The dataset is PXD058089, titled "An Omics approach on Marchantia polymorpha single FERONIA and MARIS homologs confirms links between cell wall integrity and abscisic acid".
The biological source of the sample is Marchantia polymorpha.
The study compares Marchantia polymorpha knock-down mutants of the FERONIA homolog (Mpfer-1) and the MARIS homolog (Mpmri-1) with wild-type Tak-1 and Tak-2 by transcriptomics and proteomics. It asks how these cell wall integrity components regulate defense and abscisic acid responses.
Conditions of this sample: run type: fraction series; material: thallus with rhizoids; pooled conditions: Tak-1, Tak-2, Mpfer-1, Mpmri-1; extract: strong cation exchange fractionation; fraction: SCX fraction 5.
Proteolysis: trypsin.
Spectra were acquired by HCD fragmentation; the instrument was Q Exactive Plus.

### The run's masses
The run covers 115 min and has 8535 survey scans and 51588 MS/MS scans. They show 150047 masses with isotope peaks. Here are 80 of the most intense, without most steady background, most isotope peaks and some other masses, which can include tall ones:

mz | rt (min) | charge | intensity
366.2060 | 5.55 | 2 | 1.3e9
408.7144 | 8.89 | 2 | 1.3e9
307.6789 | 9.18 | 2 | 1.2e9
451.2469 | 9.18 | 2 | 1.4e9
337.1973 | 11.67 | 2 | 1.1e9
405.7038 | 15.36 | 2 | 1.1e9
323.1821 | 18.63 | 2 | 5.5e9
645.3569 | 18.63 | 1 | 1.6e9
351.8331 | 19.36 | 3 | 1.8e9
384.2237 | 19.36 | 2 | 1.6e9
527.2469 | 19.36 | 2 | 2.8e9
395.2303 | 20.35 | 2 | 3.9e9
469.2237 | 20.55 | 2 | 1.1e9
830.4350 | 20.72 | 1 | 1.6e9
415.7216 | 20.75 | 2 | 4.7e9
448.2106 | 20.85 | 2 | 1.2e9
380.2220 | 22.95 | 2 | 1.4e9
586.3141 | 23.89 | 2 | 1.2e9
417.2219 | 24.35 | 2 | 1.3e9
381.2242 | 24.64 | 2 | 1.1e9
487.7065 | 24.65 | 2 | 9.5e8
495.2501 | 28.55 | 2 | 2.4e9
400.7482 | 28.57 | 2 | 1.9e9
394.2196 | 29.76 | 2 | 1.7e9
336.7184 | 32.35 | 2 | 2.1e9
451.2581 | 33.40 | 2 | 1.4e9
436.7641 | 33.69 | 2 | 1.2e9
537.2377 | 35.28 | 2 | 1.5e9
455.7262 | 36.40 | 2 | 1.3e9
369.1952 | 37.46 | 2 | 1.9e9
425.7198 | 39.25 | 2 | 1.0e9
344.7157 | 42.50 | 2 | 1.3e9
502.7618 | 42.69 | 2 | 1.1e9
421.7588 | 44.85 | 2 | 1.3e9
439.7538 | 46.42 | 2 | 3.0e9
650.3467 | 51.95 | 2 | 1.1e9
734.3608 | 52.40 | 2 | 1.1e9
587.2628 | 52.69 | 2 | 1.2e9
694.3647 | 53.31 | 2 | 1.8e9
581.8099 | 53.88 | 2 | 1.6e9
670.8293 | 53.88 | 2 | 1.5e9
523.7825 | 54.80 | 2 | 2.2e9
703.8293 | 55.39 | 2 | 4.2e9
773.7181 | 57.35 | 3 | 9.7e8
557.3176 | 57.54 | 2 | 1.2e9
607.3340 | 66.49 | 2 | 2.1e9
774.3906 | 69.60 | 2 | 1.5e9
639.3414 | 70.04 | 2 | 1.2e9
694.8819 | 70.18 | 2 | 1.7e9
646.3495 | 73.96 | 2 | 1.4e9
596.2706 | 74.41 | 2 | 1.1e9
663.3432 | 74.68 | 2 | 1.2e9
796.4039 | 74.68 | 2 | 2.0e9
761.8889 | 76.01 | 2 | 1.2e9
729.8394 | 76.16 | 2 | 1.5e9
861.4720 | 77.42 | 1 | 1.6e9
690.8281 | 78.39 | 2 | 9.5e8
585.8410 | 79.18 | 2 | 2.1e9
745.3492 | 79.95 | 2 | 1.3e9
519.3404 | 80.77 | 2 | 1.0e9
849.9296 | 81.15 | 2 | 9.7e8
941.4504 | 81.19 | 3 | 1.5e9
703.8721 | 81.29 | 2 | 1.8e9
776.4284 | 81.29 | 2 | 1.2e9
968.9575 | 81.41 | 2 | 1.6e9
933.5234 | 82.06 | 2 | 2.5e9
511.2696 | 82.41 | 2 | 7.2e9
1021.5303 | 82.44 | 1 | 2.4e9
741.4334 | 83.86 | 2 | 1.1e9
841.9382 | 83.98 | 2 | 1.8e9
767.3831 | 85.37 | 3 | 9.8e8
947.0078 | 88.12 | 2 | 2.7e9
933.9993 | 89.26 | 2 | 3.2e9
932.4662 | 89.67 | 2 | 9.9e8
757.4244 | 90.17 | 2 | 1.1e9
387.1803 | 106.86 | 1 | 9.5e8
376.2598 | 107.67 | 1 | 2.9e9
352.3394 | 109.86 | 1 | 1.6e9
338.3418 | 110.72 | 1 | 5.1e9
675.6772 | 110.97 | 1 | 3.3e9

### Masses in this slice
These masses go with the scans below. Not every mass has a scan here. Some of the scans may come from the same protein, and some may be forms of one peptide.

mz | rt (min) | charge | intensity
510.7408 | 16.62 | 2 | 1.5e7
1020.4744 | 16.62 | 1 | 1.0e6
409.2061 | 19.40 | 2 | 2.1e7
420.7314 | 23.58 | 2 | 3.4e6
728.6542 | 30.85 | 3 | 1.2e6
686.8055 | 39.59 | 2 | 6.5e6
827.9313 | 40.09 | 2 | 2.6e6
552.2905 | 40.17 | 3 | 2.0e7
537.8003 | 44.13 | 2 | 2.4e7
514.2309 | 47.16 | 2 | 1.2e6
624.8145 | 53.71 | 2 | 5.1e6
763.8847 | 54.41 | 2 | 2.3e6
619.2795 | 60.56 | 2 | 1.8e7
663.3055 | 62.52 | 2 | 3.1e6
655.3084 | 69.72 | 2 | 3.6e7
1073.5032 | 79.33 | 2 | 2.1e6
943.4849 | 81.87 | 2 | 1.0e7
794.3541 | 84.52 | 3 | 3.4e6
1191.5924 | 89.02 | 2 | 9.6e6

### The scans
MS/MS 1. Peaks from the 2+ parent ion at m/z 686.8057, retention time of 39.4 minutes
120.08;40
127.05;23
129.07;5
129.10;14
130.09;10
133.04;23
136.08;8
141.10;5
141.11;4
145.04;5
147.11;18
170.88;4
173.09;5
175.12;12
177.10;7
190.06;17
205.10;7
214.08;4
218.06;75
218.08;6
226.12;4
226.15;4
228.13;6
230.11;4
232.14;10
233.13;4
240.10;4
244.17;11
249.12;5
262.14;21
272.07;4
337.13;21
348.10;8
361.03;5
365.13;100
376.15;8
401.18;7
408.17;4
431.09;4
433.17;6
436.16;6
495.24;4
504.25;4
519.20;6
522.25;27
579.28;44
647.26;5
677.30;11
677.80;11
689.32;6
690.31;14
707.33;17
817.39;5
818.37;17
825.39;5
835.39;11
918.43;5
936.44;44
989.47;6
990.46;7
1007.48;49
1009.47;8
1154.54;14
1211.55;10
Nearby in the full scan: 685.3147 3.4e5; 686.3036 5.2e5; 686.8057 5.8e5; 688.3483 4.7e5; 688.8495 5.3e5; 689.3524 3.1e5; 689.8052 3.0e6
Interpretation: C(+57.02)GFATQQGPYDK at M+1, probability 99%
Fragment ions: 147.11 y(1), 262.14 y(2), 522.25 y(4), 579.28 y(5), 707.33 y(6), 835.39 y(7), 936.44 y(8), 1007.48 y(9), 1154.54 y(10), 1211.55 y(11), 218.06 b(2), 365.13 b(3), 436.16 b(4), 129.10 y(1)-H2O, 130.09 y(1)-NH3, 689.32 y(6)-H2O, 690.31 y(6)-NH3, 817.39 y(7)-H2O, 818.37 y(7)-NH3, 918.43 y(8)-H2O, 989.47 y(9)-H2O, 990.46 y(9)-NH3, 495.24 y(9)-H2O²⁺, 519.20 b(5)-H2O, 647.26 b(6)-H2O, 133.04 a(1), 190.06 a(2), 337.13 a(3), 408.17 a(4), 677.30 parent-H2O²⁺, 173.09 internal AT, 177.10 internal GF-CO, 205.10 internal GF, 230.11 internal TQ, 376.15 internal PYD, 433.17 internal GPYD, 120.08 F immonium, 136.08 Y immonium, 677.80 parent-H2O²⁺ 13C

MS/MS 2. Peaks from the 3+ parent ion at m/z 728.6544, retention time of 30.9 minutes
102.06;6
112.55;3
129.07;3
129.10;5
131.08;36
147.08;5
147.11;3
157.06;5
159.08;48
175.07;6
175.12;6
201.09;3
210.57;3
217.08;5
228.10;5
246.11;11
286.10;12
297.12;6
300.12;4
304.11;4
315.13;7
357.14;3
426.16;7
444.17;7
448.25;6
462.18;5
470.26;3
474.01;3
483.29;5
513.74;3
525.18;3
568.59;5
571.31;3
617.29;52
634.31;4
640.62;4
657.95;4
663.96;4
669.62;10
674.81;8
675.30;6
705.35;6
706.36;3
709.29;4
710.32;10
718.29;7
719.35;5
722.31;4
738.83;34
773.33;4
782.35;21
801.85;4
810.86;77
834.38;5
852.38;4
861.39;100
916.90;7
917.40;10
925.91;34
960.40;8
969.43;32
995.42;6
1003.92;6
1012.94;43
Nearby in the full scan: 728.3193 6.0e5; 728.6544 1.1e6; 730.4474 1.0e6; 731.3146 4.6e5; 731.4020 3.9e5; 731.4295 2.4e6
Interpretation: SASSETGSGADGARDEAGEVSSR at M+1, probability 99%
Fragment ions: 175.12 y(1), 448.25 y(4), 634.31 y(6), 705.35 y(7), 617.29 y(12)²⁺, 674.81 y(13)²⁺, 710.32 y(14)²⁺, 738.83 y(15)²⁺, 782.35 y(16)²⁺, 810.86 y(17)²⁺, 861.39 y(18)²⁺, 925.91 y(19)²⁺, 969.43 y(20)²⁺, 1012.94 y(21)²⁺, 159.08 b(2), 246.11 b(3), 462.18 b(5), 801.85 y(17)-H2O²⁺, 852.38 y(18)-H2O²⁺, 916.90 y(19)-H2O²⁺, 917.40 y(19)-NH3²⁺, 228.10 b(3)-H2O, 315.13 b(4)-H2O, 444.17 b(5)-H2O, 131.08 a(2), 722.31 parent-H2O³⁺, 129.07 internal GA, 147.08 internal SS-CO, 157.06 internal SS-H2O, 175.07 internal SS, 201.09 internal EA, 217.08 internal SE, 286.10 internal SSE-H2O, 304.11 internal SSE, 102.06 E immonium

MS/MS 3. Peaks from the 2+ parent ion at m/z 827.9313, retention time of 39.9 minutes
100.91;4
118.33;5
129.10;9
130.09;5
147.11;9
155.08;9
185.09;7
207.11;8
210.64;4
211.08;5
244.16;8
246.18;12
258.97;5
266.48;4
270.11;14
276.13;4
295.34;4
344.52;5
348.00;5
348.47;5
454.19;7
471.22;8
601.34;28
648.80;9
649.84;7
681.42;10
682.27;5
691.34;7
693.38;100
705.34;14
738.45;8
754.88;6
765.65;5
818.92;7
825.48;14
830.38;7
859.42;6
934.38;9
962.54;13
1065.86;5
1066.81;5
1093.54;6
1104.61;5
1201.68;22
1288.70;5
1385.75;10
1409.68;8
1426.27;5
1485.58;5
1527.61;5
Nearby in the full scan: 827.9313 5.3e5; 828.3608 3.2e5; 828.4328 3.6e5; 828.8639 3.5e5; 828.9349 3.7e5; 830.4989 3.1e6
Interpretation: GPDPSPAAHSGPGPAIVK, probability 99%
Fragment ions: 147.11 y(1), 246.18 y(2), 681.42 y(7), 738.45 y(8), 825.48 y(9), 962.54 y(10), 1104.61 y(12), 1201.68 y(13), 601.34 y(13)²⁺, 1288.70 y(14), 1385.75 y(15), 693.38 y(15)²⁺, 155.08 b(2), 270.11 b(3), 454.19 b(5), 830.38 b(9), 648.80 b(15)²⁺, 1409.68 b(16), 705.34 b(16)²⁺, 754.88 b(17)²⁺, 129.10 y(1)-H2O, 130.09 y(1)-NH3, 818.92 parent-H2O²⁺, 185.09 internal PS

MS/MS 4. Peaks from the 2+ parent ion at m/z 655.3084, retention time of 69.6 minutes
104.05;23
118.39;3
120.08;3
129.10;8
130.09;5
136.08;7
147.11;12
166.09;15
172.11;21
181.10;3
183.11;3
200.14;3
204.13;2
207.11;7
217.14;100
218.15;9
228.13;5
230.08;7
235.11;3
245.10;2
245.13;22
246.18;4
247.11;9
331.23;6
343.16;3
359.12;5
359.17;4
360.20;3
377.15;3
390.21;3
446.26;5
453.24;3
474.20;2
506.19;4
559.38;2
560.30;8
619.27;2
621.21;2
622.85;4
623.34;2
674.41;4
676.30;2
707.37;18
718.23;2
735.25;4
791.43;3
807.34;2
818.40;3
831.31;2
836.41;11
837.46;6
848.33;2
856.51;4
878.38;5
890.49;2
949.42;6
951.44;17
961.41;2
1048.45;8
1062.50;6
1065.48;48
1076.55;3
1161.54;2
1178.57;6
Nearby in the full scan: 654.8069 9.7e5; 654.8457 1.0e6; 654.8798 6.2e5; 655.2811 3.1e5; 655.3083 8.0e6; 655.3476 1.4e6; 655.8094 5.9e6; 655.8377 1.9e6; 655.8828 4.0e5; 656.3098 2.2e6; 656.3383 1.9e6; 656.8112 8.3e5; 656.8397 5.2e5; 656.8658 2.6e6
Interpretation: MLNDEFNDIAK, probability 99%
Fragment ions: 147.11 y(1), 218.15 y(2), 331.23 y(3), 446.26 y(4), 560.30 y(5), 707.37 y(6), 836.41 y(7), 951.44 y(8), 1065.48 y(9), 1178.57 y(10), 245.13 b(2), 474.20 b(4), 129.10 y(1)-H2O, 130.09 y(1)-NH3, 200.14 y(2)-H2O, 818.40 y(7)-H2O, 1048.45 y(9)-NH3, 1161.54 y(10)-NH3, 217.14 a(2), 228.13 internal LN, 343.16 internal LND, 359.12 internal NDE, 377.15 internal FND, 506.19 internal NDEF, 104.05 M immonium, 120.08 F immonium

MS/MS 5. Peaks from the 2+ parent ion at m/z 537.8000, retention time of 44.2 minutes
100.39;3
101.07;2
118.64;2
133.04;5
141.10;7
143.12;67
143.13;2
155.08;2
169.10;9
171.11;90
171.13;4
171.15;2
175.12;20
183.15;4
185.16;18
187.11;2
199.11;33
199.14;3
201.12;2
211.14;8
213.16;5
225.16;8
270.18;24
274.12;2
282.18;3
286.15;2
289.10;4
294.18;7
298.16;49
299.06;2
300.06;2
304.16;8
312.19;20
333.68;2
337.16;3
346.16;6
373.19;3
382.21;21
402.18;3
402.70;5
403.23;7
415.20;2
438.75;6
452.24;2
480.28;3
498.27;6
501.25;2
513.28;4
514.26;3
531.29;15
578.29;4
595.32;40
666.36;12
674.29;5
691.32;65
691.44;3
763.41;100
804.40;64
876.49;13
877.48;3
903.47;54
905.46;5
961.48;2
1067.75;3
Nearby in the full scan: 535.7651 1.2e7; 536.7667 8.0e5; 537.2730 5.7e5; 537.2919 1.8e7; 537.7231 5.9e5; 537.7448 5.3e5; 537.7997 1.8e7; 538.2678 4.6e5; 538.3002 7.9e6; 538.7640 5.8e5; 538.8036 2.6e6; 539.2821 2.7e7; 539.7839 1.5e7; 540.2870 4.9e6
Interpretation: TPLPAPPPER, probability 99%
Fragment ions: 175.12 y(1), 304.16 y(2), 498.27 y(4), 595.32 y(5), 298.16 y(5)²⁺, 666.36 y(6), 333.68 y(6)²⁺, 763.41 y(7), 382.21 y(7)²⁺, 876.49 y(8), 438.75 y(8)²⁺, 199.11 b(2), 312.19 b(3), 480.28 b(5), 286.15 y(2)-H2O, 578.29 y(5)-NH3, 294.18 b(3)-H2O, 171.11 a(2), 141.10 internal PA-CO, 169.10 internal PA, 183.15 internal PL-CO, 211.14 internal PL, 282.18 internal LPA

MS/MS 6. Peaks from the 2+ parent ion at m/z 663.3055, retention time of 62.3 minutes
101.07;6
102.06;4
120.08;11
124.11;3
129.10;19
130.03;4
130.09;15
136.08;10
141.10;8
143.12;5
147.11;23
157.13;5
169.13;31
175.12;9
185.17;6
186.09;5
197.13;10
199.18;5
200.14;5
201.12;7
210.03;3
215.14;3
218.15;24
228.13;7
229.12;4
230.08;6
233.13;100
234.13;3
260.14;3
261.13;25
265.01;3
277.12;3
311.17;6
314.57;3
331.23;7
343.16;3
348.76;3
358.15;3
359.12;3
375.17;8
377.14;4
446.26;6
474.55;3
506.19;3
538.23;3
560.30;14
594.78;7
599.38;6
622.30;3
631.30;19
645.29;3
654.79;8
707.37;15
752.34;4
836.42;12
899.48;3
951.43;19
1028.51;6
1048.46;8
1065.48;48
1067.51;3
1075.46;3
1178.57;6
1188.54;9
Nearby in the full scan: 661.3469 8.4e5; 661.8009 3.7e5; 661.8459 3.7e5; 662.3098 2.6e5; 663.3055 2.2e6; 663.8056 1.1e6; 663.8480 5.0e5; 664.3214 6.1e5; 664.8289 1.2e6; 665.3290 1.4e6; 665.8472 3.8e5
Compared with scan 4, this peptide measures about 15.99 Da heavier. Shared peaks include that scan's y(3), y(4), y(5), y(6), y(7), y(8), y(9) and y(10). Moved by the same mass: that scan's b(2) to 261.13.
Interpretation: M(+15.99)LNDEFNDIAK, probability 99%
Fragment ions: 147.11 y(1), 218.15 y(2), 331.23 y(3), 446.26 y(4), 560.30 y(5), 707.37 y(6), 836.42 y(7), 951.43 y(8), 1065.48 y(9), 1178.57 y(10), 261.13 b(2), 375.17 b(3), 129.10 y(1)-H2O, 130.09 y(1)-NH3, 200.14 y(2)-H2O, 201.12 y(2)-NH3, 1048.46 y(9)-NH3, 197.13 b(2)-CH4SO, 311.17 b(3)-CH4SO, 358.15 b(3)-NH3, 233.13 a(2), 631.30 parent-CH4SO²⁺, 654.79 parent-NH3²⁺, 228.13 internal LN, 229.12 internal DI, 230.08 internal ND, 277.12 internal EF, 343.16 internal LND, 359.12 internal NDE, 377.14 internal FND, 506.19 internal NDEF, 102.06 E immonium, 120.08 F immonium

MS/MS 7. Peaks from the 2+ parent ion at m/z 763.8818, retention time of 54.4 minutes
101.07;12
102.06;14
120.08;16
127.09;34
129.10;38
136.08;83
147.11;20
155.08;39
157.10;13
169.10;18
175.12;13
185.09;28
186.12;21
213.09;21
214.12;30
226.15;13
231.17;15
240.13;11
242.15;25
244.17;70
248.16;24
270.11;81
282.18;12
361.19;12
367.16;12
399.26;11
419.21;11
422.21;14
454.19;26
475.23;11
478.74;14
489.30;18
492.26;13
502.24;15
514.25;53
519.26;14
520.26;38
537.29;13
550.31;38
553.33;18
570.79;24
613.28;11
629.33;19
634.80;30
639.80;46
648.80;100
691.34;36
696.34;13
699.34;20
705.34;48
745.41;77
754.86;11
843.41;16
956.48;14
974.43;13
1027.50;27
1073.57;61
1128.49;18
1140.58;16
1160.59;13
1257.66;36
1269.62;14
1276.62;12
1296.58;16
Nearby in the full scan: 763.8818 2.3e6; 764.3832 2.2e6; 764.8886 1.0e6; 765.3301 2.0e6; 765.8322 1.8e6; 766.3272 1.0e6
Relative to scan 3, the neutral mass is about 128.10 Da lighter. The peaks in common include that scan's b(2), b(3), b(5), b(15)²⁺ and b(16)²⁺. Shifted by that mass, divided by the ion's charge: that scan's y(7) to 553.33 (y(6) here), y(13) to 1073.57 (y(12) here), y(13)²⁺ to 537.29 (y(12)²⁺ here), y(14) to 1160.59 (y(13) here), y(15) to 1257.66 (y(14) here).
Interpretation: GPDPSPAAHSGPGPAIV, probability 99%
Fragment ions: 231.17 y(2), 399.26 y(4), 553.33 y(6), 1073.57 y(12), 537.29 y(12)²⁺, 1160.59 y(13), 1257.66 y(14), 629.33 y(14)²⁺, 155.08 b(2), 270.11 b(3), 367.16 b(4), 454.19 b(5), 974.43 b(11), 1128.49 b(13), 613.28 b(14)²⁺, 1296.58 b(15), 648.80 b(15)²⁺, 705.34 b(16)²⁺, 639.80 b(15)-H2O²⁺, 696.34 b(16)-H2O²⁺, 127.09 a(2), 240.13 internal PAA, 282.18 internal PAI

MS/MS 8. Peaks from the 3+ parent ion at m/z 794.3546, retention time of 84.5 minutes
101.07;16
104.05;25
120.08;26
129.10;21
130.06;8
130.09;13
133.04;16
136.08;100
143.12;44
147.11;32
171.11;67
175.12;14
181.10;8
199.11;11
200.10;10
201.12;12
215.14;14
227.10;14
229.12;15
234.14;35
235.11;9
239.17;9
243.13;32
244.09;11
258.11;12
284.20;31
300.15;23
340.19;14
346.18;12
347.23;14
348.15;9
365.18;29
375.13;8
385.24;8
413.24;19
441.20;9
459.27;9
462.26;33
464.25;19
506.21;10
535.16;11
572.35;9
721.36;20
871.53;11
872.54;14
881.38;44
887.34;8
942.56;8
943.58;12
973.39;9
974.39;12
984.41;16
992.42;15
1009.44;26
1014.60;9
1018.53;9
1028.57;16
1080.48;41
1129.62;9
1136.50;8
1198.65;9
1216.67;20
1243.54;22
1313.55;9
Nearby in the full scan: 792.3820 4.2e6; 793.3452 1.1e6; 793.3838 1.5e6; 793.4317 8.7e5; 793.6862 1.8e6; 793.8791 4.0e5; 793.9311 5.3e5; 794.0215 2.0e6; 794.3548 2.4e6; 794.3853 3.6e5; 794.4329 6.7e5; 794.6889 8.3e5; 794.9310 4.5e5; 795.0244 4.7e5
Interpretation: AVLEPTFC(+57.02)SMYAQC(+57.02)C(+57.02)VDLSK at M+2, probability 99%
Fragment ions: 147.11 y(1), 234.14 y(2), 347.23 y(3), 462.26 y(4), 721.36 y(6), 881.38 y(7), 441.20 y(7)²⁺, 1009.44 y(8), 1080.48 y(9), 1243.54 y(10), 171.11 b(2), 284.20 b(3), 413.24 b(4), 1136.50 b(10), 129.10 y(1)-H2O, 130.09 y(1)-NH3, 992.42 y(8)-NH3, 143.12 a(2), 385.24 a(4), 181.10 internal PT-H2O, 199.11 internal PT, 200.10 internal AQ, 201.12 internal LS, 215.14 internal LE-CO, 227.10 internal EP, 229.12 internal DL, 235.11 internal YA, 243.13 internal LE, 340.19 internal LEP, 375.13 internal C(+57.02)VD, 506.21 internal PTFC(+57.02), 535.16 internal C(+57.02)C(+57.02)VD, 101.07 Q immonium, 104.05 M immonium, 120.08 F immonium, 133.04 C(cam) immonium, 136.08 Y immonium

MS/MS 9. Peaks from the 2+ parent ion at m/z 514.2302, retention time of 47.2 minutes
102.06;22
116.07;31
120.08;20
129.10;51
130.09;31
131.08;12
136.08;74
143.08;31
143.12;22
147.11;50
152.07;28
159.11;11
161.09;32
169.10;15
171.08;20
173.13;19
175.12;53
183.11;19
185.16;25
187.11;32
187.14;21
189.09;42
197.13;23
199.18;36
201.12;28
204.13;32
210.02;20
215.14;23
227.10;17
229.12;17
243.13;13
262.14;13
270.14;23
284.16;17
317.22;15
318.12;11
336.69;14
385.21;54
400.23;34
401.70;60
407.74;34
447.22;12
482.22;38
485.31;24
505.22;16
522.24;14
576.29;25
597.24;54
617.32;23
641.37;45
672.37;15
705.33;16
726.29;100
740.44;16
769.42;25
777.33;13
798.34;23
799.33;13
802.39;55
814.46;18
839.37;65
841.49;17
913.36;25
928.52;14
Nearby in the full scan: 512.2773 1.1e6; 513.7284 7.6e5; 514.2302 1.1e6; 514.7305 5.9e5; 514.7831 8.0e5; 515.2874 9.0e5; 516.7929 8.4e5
Interpretation: STLEDFC(+57.02)R, probability 99%
Fragment ions: 175.12 y(1), 482.22 y(3), 597.24 y(4), 726.29 y(5), 839.37 y(6), 189.09 b(2), 318.12 y(2)-NH3, 171.08 b(2)-H2O, 284.16 b(3)-H2O, 161.09 a(2), 505.22 parent-H2O²⁺, 102.06 E immonium, 120.08 F immonium

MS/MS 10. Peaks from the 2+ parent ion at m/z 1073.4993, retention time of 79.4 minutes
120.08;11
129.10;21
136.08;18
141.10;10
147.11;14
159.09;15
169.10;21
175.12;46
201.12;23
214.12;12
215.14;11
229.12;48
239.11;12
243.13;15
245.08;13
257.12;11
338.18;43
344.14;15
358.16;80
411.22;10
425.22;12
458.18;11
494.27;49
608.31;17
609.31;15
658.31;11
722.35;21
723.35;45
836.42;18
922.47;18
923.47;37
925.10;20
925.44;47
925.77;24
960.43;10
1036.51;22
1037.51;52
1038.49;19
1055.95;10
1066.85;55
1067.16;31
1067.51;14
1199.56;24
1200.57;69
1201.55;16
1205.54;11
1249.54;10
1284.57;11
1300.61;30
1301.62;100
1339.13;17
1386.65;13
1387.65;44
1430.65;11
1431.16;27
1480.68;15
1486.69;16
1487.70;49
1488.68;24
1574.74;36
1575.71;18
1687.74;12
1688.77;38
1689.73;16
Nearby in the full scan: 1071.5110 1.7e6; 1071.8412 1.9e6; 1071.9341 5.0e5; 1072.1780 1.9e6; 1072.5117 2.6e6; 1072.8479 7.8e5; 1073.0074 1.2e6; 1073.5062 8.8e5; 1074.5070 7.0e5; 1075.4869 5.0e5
Interpretation: IDEVNSWTYNSINN(+0.98)GVYR at M+1, probability 70%; IDEVNSWTYNSIN(+0.98)NGVYR at M+1, probability 15%
Fragment ions (first sequence): 175.12 y(1), 338.18 y(2), 494.27 y(4), 609.31 y(5), 723.35 y(6), 836.42 y(7), 923.47 y(8), 1037.51 y(9), 1200.57 y(10), 1301.62 y(11), 1487.70 y(12), 1574.74 y(13), 1688.77 y(14), 229.12 b(2), 358.16 b(3), 658.31 b(6), 1284.57 y(11)-NH3, 1205.54 b(10)-NH3, 201.12 a(2), 214.12 internal VN, 245.08 internal DE, 344.14 internal DEV, 136.08 Y immonium, 159.09 W immonium

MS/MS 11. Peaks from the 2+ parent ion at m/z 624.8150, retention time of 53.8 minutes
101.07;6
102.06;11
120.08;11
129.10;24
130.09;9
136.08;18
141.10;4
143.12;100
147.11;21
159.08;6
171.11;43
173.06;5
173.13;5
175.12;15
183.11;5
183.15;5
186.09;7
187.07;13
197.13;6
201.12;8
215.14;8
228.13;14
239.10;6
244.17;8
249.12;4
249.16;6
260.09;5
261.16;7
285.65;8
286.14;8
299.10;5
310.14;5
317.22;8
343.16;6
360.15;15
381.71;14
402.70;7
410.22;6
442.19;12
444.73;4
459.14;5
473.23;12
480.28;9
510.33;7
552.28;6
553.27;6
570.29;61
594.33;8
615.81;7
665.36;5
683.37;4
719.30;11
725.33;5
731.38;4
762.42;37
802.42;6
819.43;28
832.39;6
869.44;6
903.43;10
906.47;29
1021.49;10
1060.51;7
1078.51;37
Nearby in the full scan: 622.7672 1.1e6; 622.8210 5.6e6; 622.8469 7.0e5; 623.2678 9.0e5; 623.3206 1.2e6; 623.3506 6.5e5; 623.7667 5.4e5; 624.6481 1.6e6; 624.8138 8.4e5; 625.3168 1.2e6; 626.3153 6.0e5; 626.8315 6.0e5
Interpretation: unknown

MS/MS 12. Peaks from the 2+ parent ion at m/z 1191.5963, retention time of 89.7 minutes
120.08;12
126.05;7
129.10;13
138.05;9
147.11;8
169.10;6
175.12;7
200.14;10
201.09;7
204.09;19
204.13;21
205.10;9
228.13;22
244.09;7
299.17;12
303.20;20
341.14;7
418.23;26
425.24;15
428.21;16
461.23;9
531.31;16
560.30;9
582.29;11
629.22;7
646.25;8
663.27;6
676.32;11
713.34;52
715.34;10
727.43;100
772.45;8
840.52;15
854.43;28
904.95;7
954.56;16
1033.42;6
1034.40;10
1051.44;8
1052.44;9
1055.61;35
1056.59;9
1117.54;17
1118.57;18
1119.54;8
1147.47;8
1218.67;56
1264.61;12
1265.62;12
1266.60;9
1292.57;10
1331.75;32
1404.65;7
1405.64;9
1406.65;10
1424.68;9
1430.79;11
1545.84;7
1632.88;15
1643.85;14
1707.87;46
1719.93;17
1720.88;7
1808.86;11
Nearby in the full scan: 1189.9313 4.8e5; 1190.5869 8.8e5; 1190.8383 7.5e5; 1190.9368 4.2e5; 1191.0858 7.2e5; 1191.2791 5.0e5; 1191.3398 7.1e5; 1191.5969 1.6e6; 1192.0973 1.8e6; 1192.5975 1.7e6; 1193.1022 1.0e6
Interpretation: GFENNTSSDVIYTNLPVLDVGK, probability 99%
Fragment ions: 147.11 y(1), 204.13 y(2), 303.20 y(3), 418.23 y(4), 531.31 y(5), 727.43 y(7), 840.52 y(8), 954.56 y(9), 1055.61 y(10), 1218.67 y(11), 1331.75 y(12), 1545.84 y(14), 1632.88 y(15), 1719.93 y(16), 205.10 b(2), 663.27 b(6), 1051.44 b(10), 129.10 y(1)-H2O, 646.25 b(6)-NH3, 1033.42 b(10)-H2O, 1034.40 b(10)-NH3, 1147.47 b(11)-NH3, 200.14 internal NL-CO, 228.13 internal NL, 244.09 internal EN, 425.24 internal PVLD, 120.08 F immonium, 1052.44 b(10) 13C

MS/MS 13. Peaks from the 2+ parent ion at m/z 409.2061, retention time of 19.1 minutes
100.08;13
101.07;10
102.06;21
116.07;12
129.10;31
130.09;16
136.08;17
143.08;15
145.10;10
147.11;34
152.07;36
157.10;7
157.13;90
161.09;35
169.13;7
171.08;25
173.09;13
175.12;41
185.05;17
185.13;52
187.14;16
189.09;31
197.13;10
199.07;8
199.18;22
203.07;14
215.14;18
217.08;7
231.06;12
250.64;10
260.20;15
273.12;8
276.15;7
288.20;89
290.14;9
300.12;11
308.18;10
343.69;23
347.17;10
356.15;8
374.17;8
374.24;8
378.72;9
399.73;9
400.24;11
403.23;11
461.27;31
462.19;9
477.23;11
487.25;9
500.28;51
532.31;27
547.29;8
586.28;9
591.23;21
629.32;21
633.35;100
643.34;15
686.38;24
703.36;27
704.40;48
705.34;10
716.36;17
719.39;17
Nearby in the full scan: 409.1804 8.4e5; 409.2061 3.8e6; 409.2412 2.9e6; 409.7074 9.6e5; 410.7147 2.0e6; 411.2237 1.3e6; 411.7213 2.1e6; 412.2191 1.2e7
Interpretation: TSEPDLR, probability 99%
Fragment ions: 175.12 y(1), 288.20 y(2), 403.23 y(3), 500.28 y(4), 250.64 y(4)²⁺, 629.32 y(5), 716.36 y(6), 189.09 b(2), 171.08 b(2)-H2O, 300.12 b(3)-H2O, 161.09 a(2), 102.06 E immonium
Probable second peptide in the scan: LATASNLK, charge 2, m/z 409.24; its peaks: 147.11 y(1), 185.13 b(2), 260.20 y(2), 374.24 y(3), 461.27 y(4), 532.31 y(5), 633.35 y(6), 704.40 y(7)

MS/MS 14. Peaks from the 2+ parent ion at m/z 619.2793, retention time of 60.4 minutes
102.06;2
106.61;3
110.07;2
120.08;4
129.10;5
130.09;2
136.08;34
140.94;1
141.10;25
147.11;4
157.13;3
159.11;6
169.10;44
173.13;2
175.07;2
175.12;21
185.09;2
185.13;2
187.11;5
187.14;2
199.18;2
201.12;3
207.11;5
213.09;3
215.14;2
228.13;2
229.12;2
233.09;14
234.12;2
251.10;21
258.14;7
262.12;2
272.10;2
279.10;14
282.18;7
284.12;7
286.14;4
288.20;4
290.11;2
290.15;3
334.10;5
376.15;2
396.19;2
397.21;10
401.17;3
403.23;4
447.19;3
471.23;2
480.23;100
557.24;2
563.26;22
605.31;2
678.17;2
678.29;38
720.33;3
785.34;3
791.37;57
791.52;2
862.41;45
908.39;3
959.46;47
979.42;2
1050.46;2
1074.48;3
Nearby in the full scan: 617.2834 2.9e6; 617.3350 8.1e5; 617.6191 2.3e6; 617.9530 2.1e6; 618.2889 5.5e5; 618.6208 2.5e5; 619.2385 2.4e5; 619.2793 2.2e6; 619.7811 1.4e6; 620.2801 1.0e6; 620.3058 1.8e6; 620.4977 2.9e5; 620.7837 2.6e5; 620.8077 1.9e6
Interpretation: YDPALDC(+57.02)LDR, probability 99%
Fragment ions: 175.12 y(1), 290.15 y(2), 403.23 y(3), 563.26 y(4), 678.29 y(5), 791.37 y(6), 396.19 y(6)²⁺, 862.41 y(7), 959.46 y(8), 480.23 y(8)²⁺, 1074.48 y(9), 279.10 b(2), 376.15 b(3), 447.19 b(4), 471.23 y(8)-H2O²⁺, 251.10 a(2), 141.10 internal PA-CO, 157.13 internal AL-CO, 169.10 internal PA, 185.09 internal DP-CO, 185.13 internal AL, 201.12 internal LD-CO, 213.09 internal DP, 229.12 internal LD, 282.18 internal PAL, 284.12 internal DPA, 397.21 internal DPAL, 557.24 internal PALDC(+57.02), 136.08 Y immonium

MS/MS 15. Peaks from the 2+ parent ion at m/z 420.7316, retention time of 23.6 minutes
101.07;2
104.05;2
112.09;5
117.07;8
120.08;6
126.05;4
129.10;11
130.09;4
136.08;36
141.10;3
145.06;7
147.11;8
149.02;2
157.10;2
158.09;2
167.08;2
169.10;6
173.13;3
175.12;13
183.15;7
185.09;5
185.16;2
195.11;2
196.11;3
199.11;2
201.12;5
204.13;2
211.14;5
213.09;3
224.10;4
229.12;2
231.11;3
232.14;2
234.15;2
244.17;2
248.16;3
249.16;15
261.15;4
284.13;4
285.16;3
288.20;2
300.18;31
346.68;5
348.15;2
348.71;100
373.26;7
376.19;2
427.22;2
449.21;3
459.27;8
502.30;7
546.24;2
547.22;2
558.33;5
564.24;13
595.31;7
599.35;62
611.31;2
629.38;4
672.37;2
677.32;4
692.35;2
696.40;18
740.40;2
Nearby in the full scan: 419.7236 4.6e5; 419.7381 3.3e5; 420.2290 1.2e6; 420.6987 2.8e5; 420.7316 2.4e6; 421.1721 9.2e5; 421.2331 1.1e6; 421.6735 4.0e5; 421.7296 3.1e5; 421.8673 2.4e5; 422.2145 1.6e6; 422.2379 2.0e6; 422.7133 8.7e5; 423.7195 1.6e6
Interpretation: GSPPEVVR, probability 90%
Fragment ions: 175.12 y(1), 373.26 y(3), 502.30 y(4), 599.35 y(5), 300.18 y(5)²⁺, 696.40 y(6), 348.71 y(6)²⁺, 145.06 b(2), 158.09 y(1)-NH3, 224.10 b(3)-H2O, 117.07 a(2), 157.10 internal SP-CO, 167.08 internal SP-H2O, 185.09 internal SP, 195.11 internal PP, 201.12 internal EV-CO, 229.12 internal EV, 112.09 R-NH3 immonium

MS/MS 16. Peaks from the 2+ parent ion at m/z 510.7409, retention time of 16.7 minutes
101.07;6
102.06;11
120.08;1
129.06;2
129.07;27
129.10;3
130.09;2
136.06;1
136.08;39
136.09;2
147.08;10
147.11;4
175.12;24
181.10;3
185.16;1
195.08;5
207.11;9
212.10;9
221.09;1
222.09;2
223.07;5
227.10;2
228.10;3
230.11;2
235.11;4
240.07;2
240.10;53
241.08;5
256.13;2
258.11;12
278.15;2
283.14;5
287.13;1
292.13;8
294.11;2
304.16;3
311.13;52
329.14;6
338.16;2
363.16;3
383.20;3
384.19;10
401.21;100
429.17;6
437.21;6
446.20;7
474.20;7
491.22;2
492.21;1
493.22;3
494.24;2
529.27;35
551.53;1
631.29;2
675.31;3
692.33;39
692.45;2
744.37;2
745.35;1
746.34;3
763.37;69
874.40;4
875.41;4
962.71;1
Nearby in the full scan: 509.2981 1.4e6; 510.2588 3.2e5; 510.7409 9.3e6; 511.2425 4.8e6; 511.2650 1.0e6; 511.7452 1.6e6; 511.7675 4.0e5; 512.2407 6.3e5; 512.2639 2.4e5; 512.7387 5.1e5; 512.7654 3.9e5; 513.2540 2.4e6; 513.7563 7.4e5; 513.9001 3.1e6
Interpretation: EQAYQPER, probability 99%
Fragment ions: 175.12 y(1), 304.16 y(2), 401.21 y(3), 529.27 y(4), 692.33 y(5), 763.37 y(6), 258.11 b(2), 329.14 b(3), 287.13 y(2)-NH3, 383.20 y(3)-H2O, 384.19 y(3)-NH3, 256.13 y(4)-H2O²⁺, 675.31 y(5)-NH3, 338.16 y(5)-NH3²⁺, 746.34 y(6)-NH3, 874.40 y(7)-NH3, 437.21 y(7)-H2O²⁺, 240.10 b(2)-H2O, 241.08 b(2)-NH3, 311.13 b(3)-H2O, 474.20 b(4)-H2O, 102.06 a(1), 230.11 a(2), 207.11 internal AY-CO, 227.10 internal PE, 235.11 internal AY, 292.13 internal YQ, 363.16 internal QAY, 491.22 internal QAYQ, 101.07 Q immonium, 136.08 Y immonium

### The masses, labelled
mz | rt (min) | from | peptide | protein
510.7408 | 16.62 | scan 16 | EQAYQPER | MI domain-containing protein (A0A2R6W4L9)
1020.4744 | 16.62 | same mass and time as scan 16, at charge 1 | EQAYQPER | MI domain-containing protein (A0A2R6W4L9)
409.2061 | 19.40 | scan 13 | TSEPDLR | MI domain-containing protein (A0A2R6W4L9)
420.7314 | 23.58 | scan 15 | GSPPEVVR | Uncharacterized protein (A0AAF6BB96)
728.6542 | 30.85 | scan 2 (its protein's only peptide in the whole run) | SASSETGSGADGARDEAGEVSSR at M+1 | Uncharacterized protein (A0AAF6BJU9) (rests on one peptide)
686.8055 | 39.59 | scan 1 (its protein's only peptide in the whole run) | C(+57.02)GFATQQGPYDK at M+1 | GST C-terminal domain-containing protein (A0A176VTV8) (rests on one peptide)
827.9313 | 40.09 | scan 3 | GPDPSPAAHSGPGPAIVK | MI domain-containing protein (A0A2R6W4L9)
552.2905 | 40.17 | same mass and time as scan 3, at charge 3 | GPDPSPAAHSGPGPAIVK | MI domain-containing protein (A0A2R6W4L9)
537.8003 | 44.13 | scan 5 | TPLPAPPPER | MI domain-containing protein (A0A2R6W4L9)
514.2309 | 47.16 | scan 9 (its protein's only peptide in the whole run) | STLEDFC(+57.02)R | Uncharacterized protein (A0A176W080) (rests on one peptide)
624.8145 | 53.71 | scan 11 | unlabelled | -
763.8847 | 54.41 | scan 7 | GPDPSPAAHSGPGPAIV | MI domain-containing protein (A0A2R6W4L9)
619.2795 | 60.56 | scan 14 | YDPALDC(+57.02)LDR | COP9 signalosome complex subunit 6 (A0A176W4C4)
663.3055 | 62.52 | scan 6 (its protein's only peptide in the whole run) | M(+15.99)LNDEFNDIAK | GST C-terminal domain-containing protein (A0A176VTV8) (rests on one peptide)
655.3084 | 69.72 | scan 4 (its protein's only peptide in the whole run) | MLNDEFNDIAK | GST C-terminal domain-containing protein (A0A176VTV8) (rests on one peptide)
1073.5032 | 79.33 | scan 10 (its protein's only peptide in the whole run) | IDEVNSWTYNSINN(+0.98)GVYR at M+1 (uncertain) | GST C-terminal domain-containing protein (A0A176VTV8) (rests on one peptide)
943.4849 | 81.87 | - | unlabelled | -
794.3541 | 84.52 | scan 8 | AVLEPTFC(+57.02)SMYAQC(+57.02)C(+57.02)VDLSK at M+2 | MI domain-containing protein (A0A2R6W4L9)
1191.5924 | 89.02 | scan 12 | GFENNTSSDVIYTNLPVLDVGK | Uncharacterized protein (A0AAF6BB96)

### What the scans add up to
- Scans 1, 4, 6 and 10: 3 peptides of GST C-terminal domain-containing protein (AXG93_369s1470, A0A176VTV8). These scans cover residues 204-214 and 229-258 of its 381 residues.
- Scans 3, 5, 7, 8, 13 and 16: 6 peptides of MI domain-containing protein (MARPO_0154s0021, A0A2R6W4L9). These scans cover residues 144-158, 164-173, 210-227 and 290-309 of its 868 residues.
- Scans 12 and 15: 2 peptides of Uncharacterized protein (Mp_4g18450, A0AAF6BB96). These scans cover residues 134-141 and 335-356 of its 633 residues.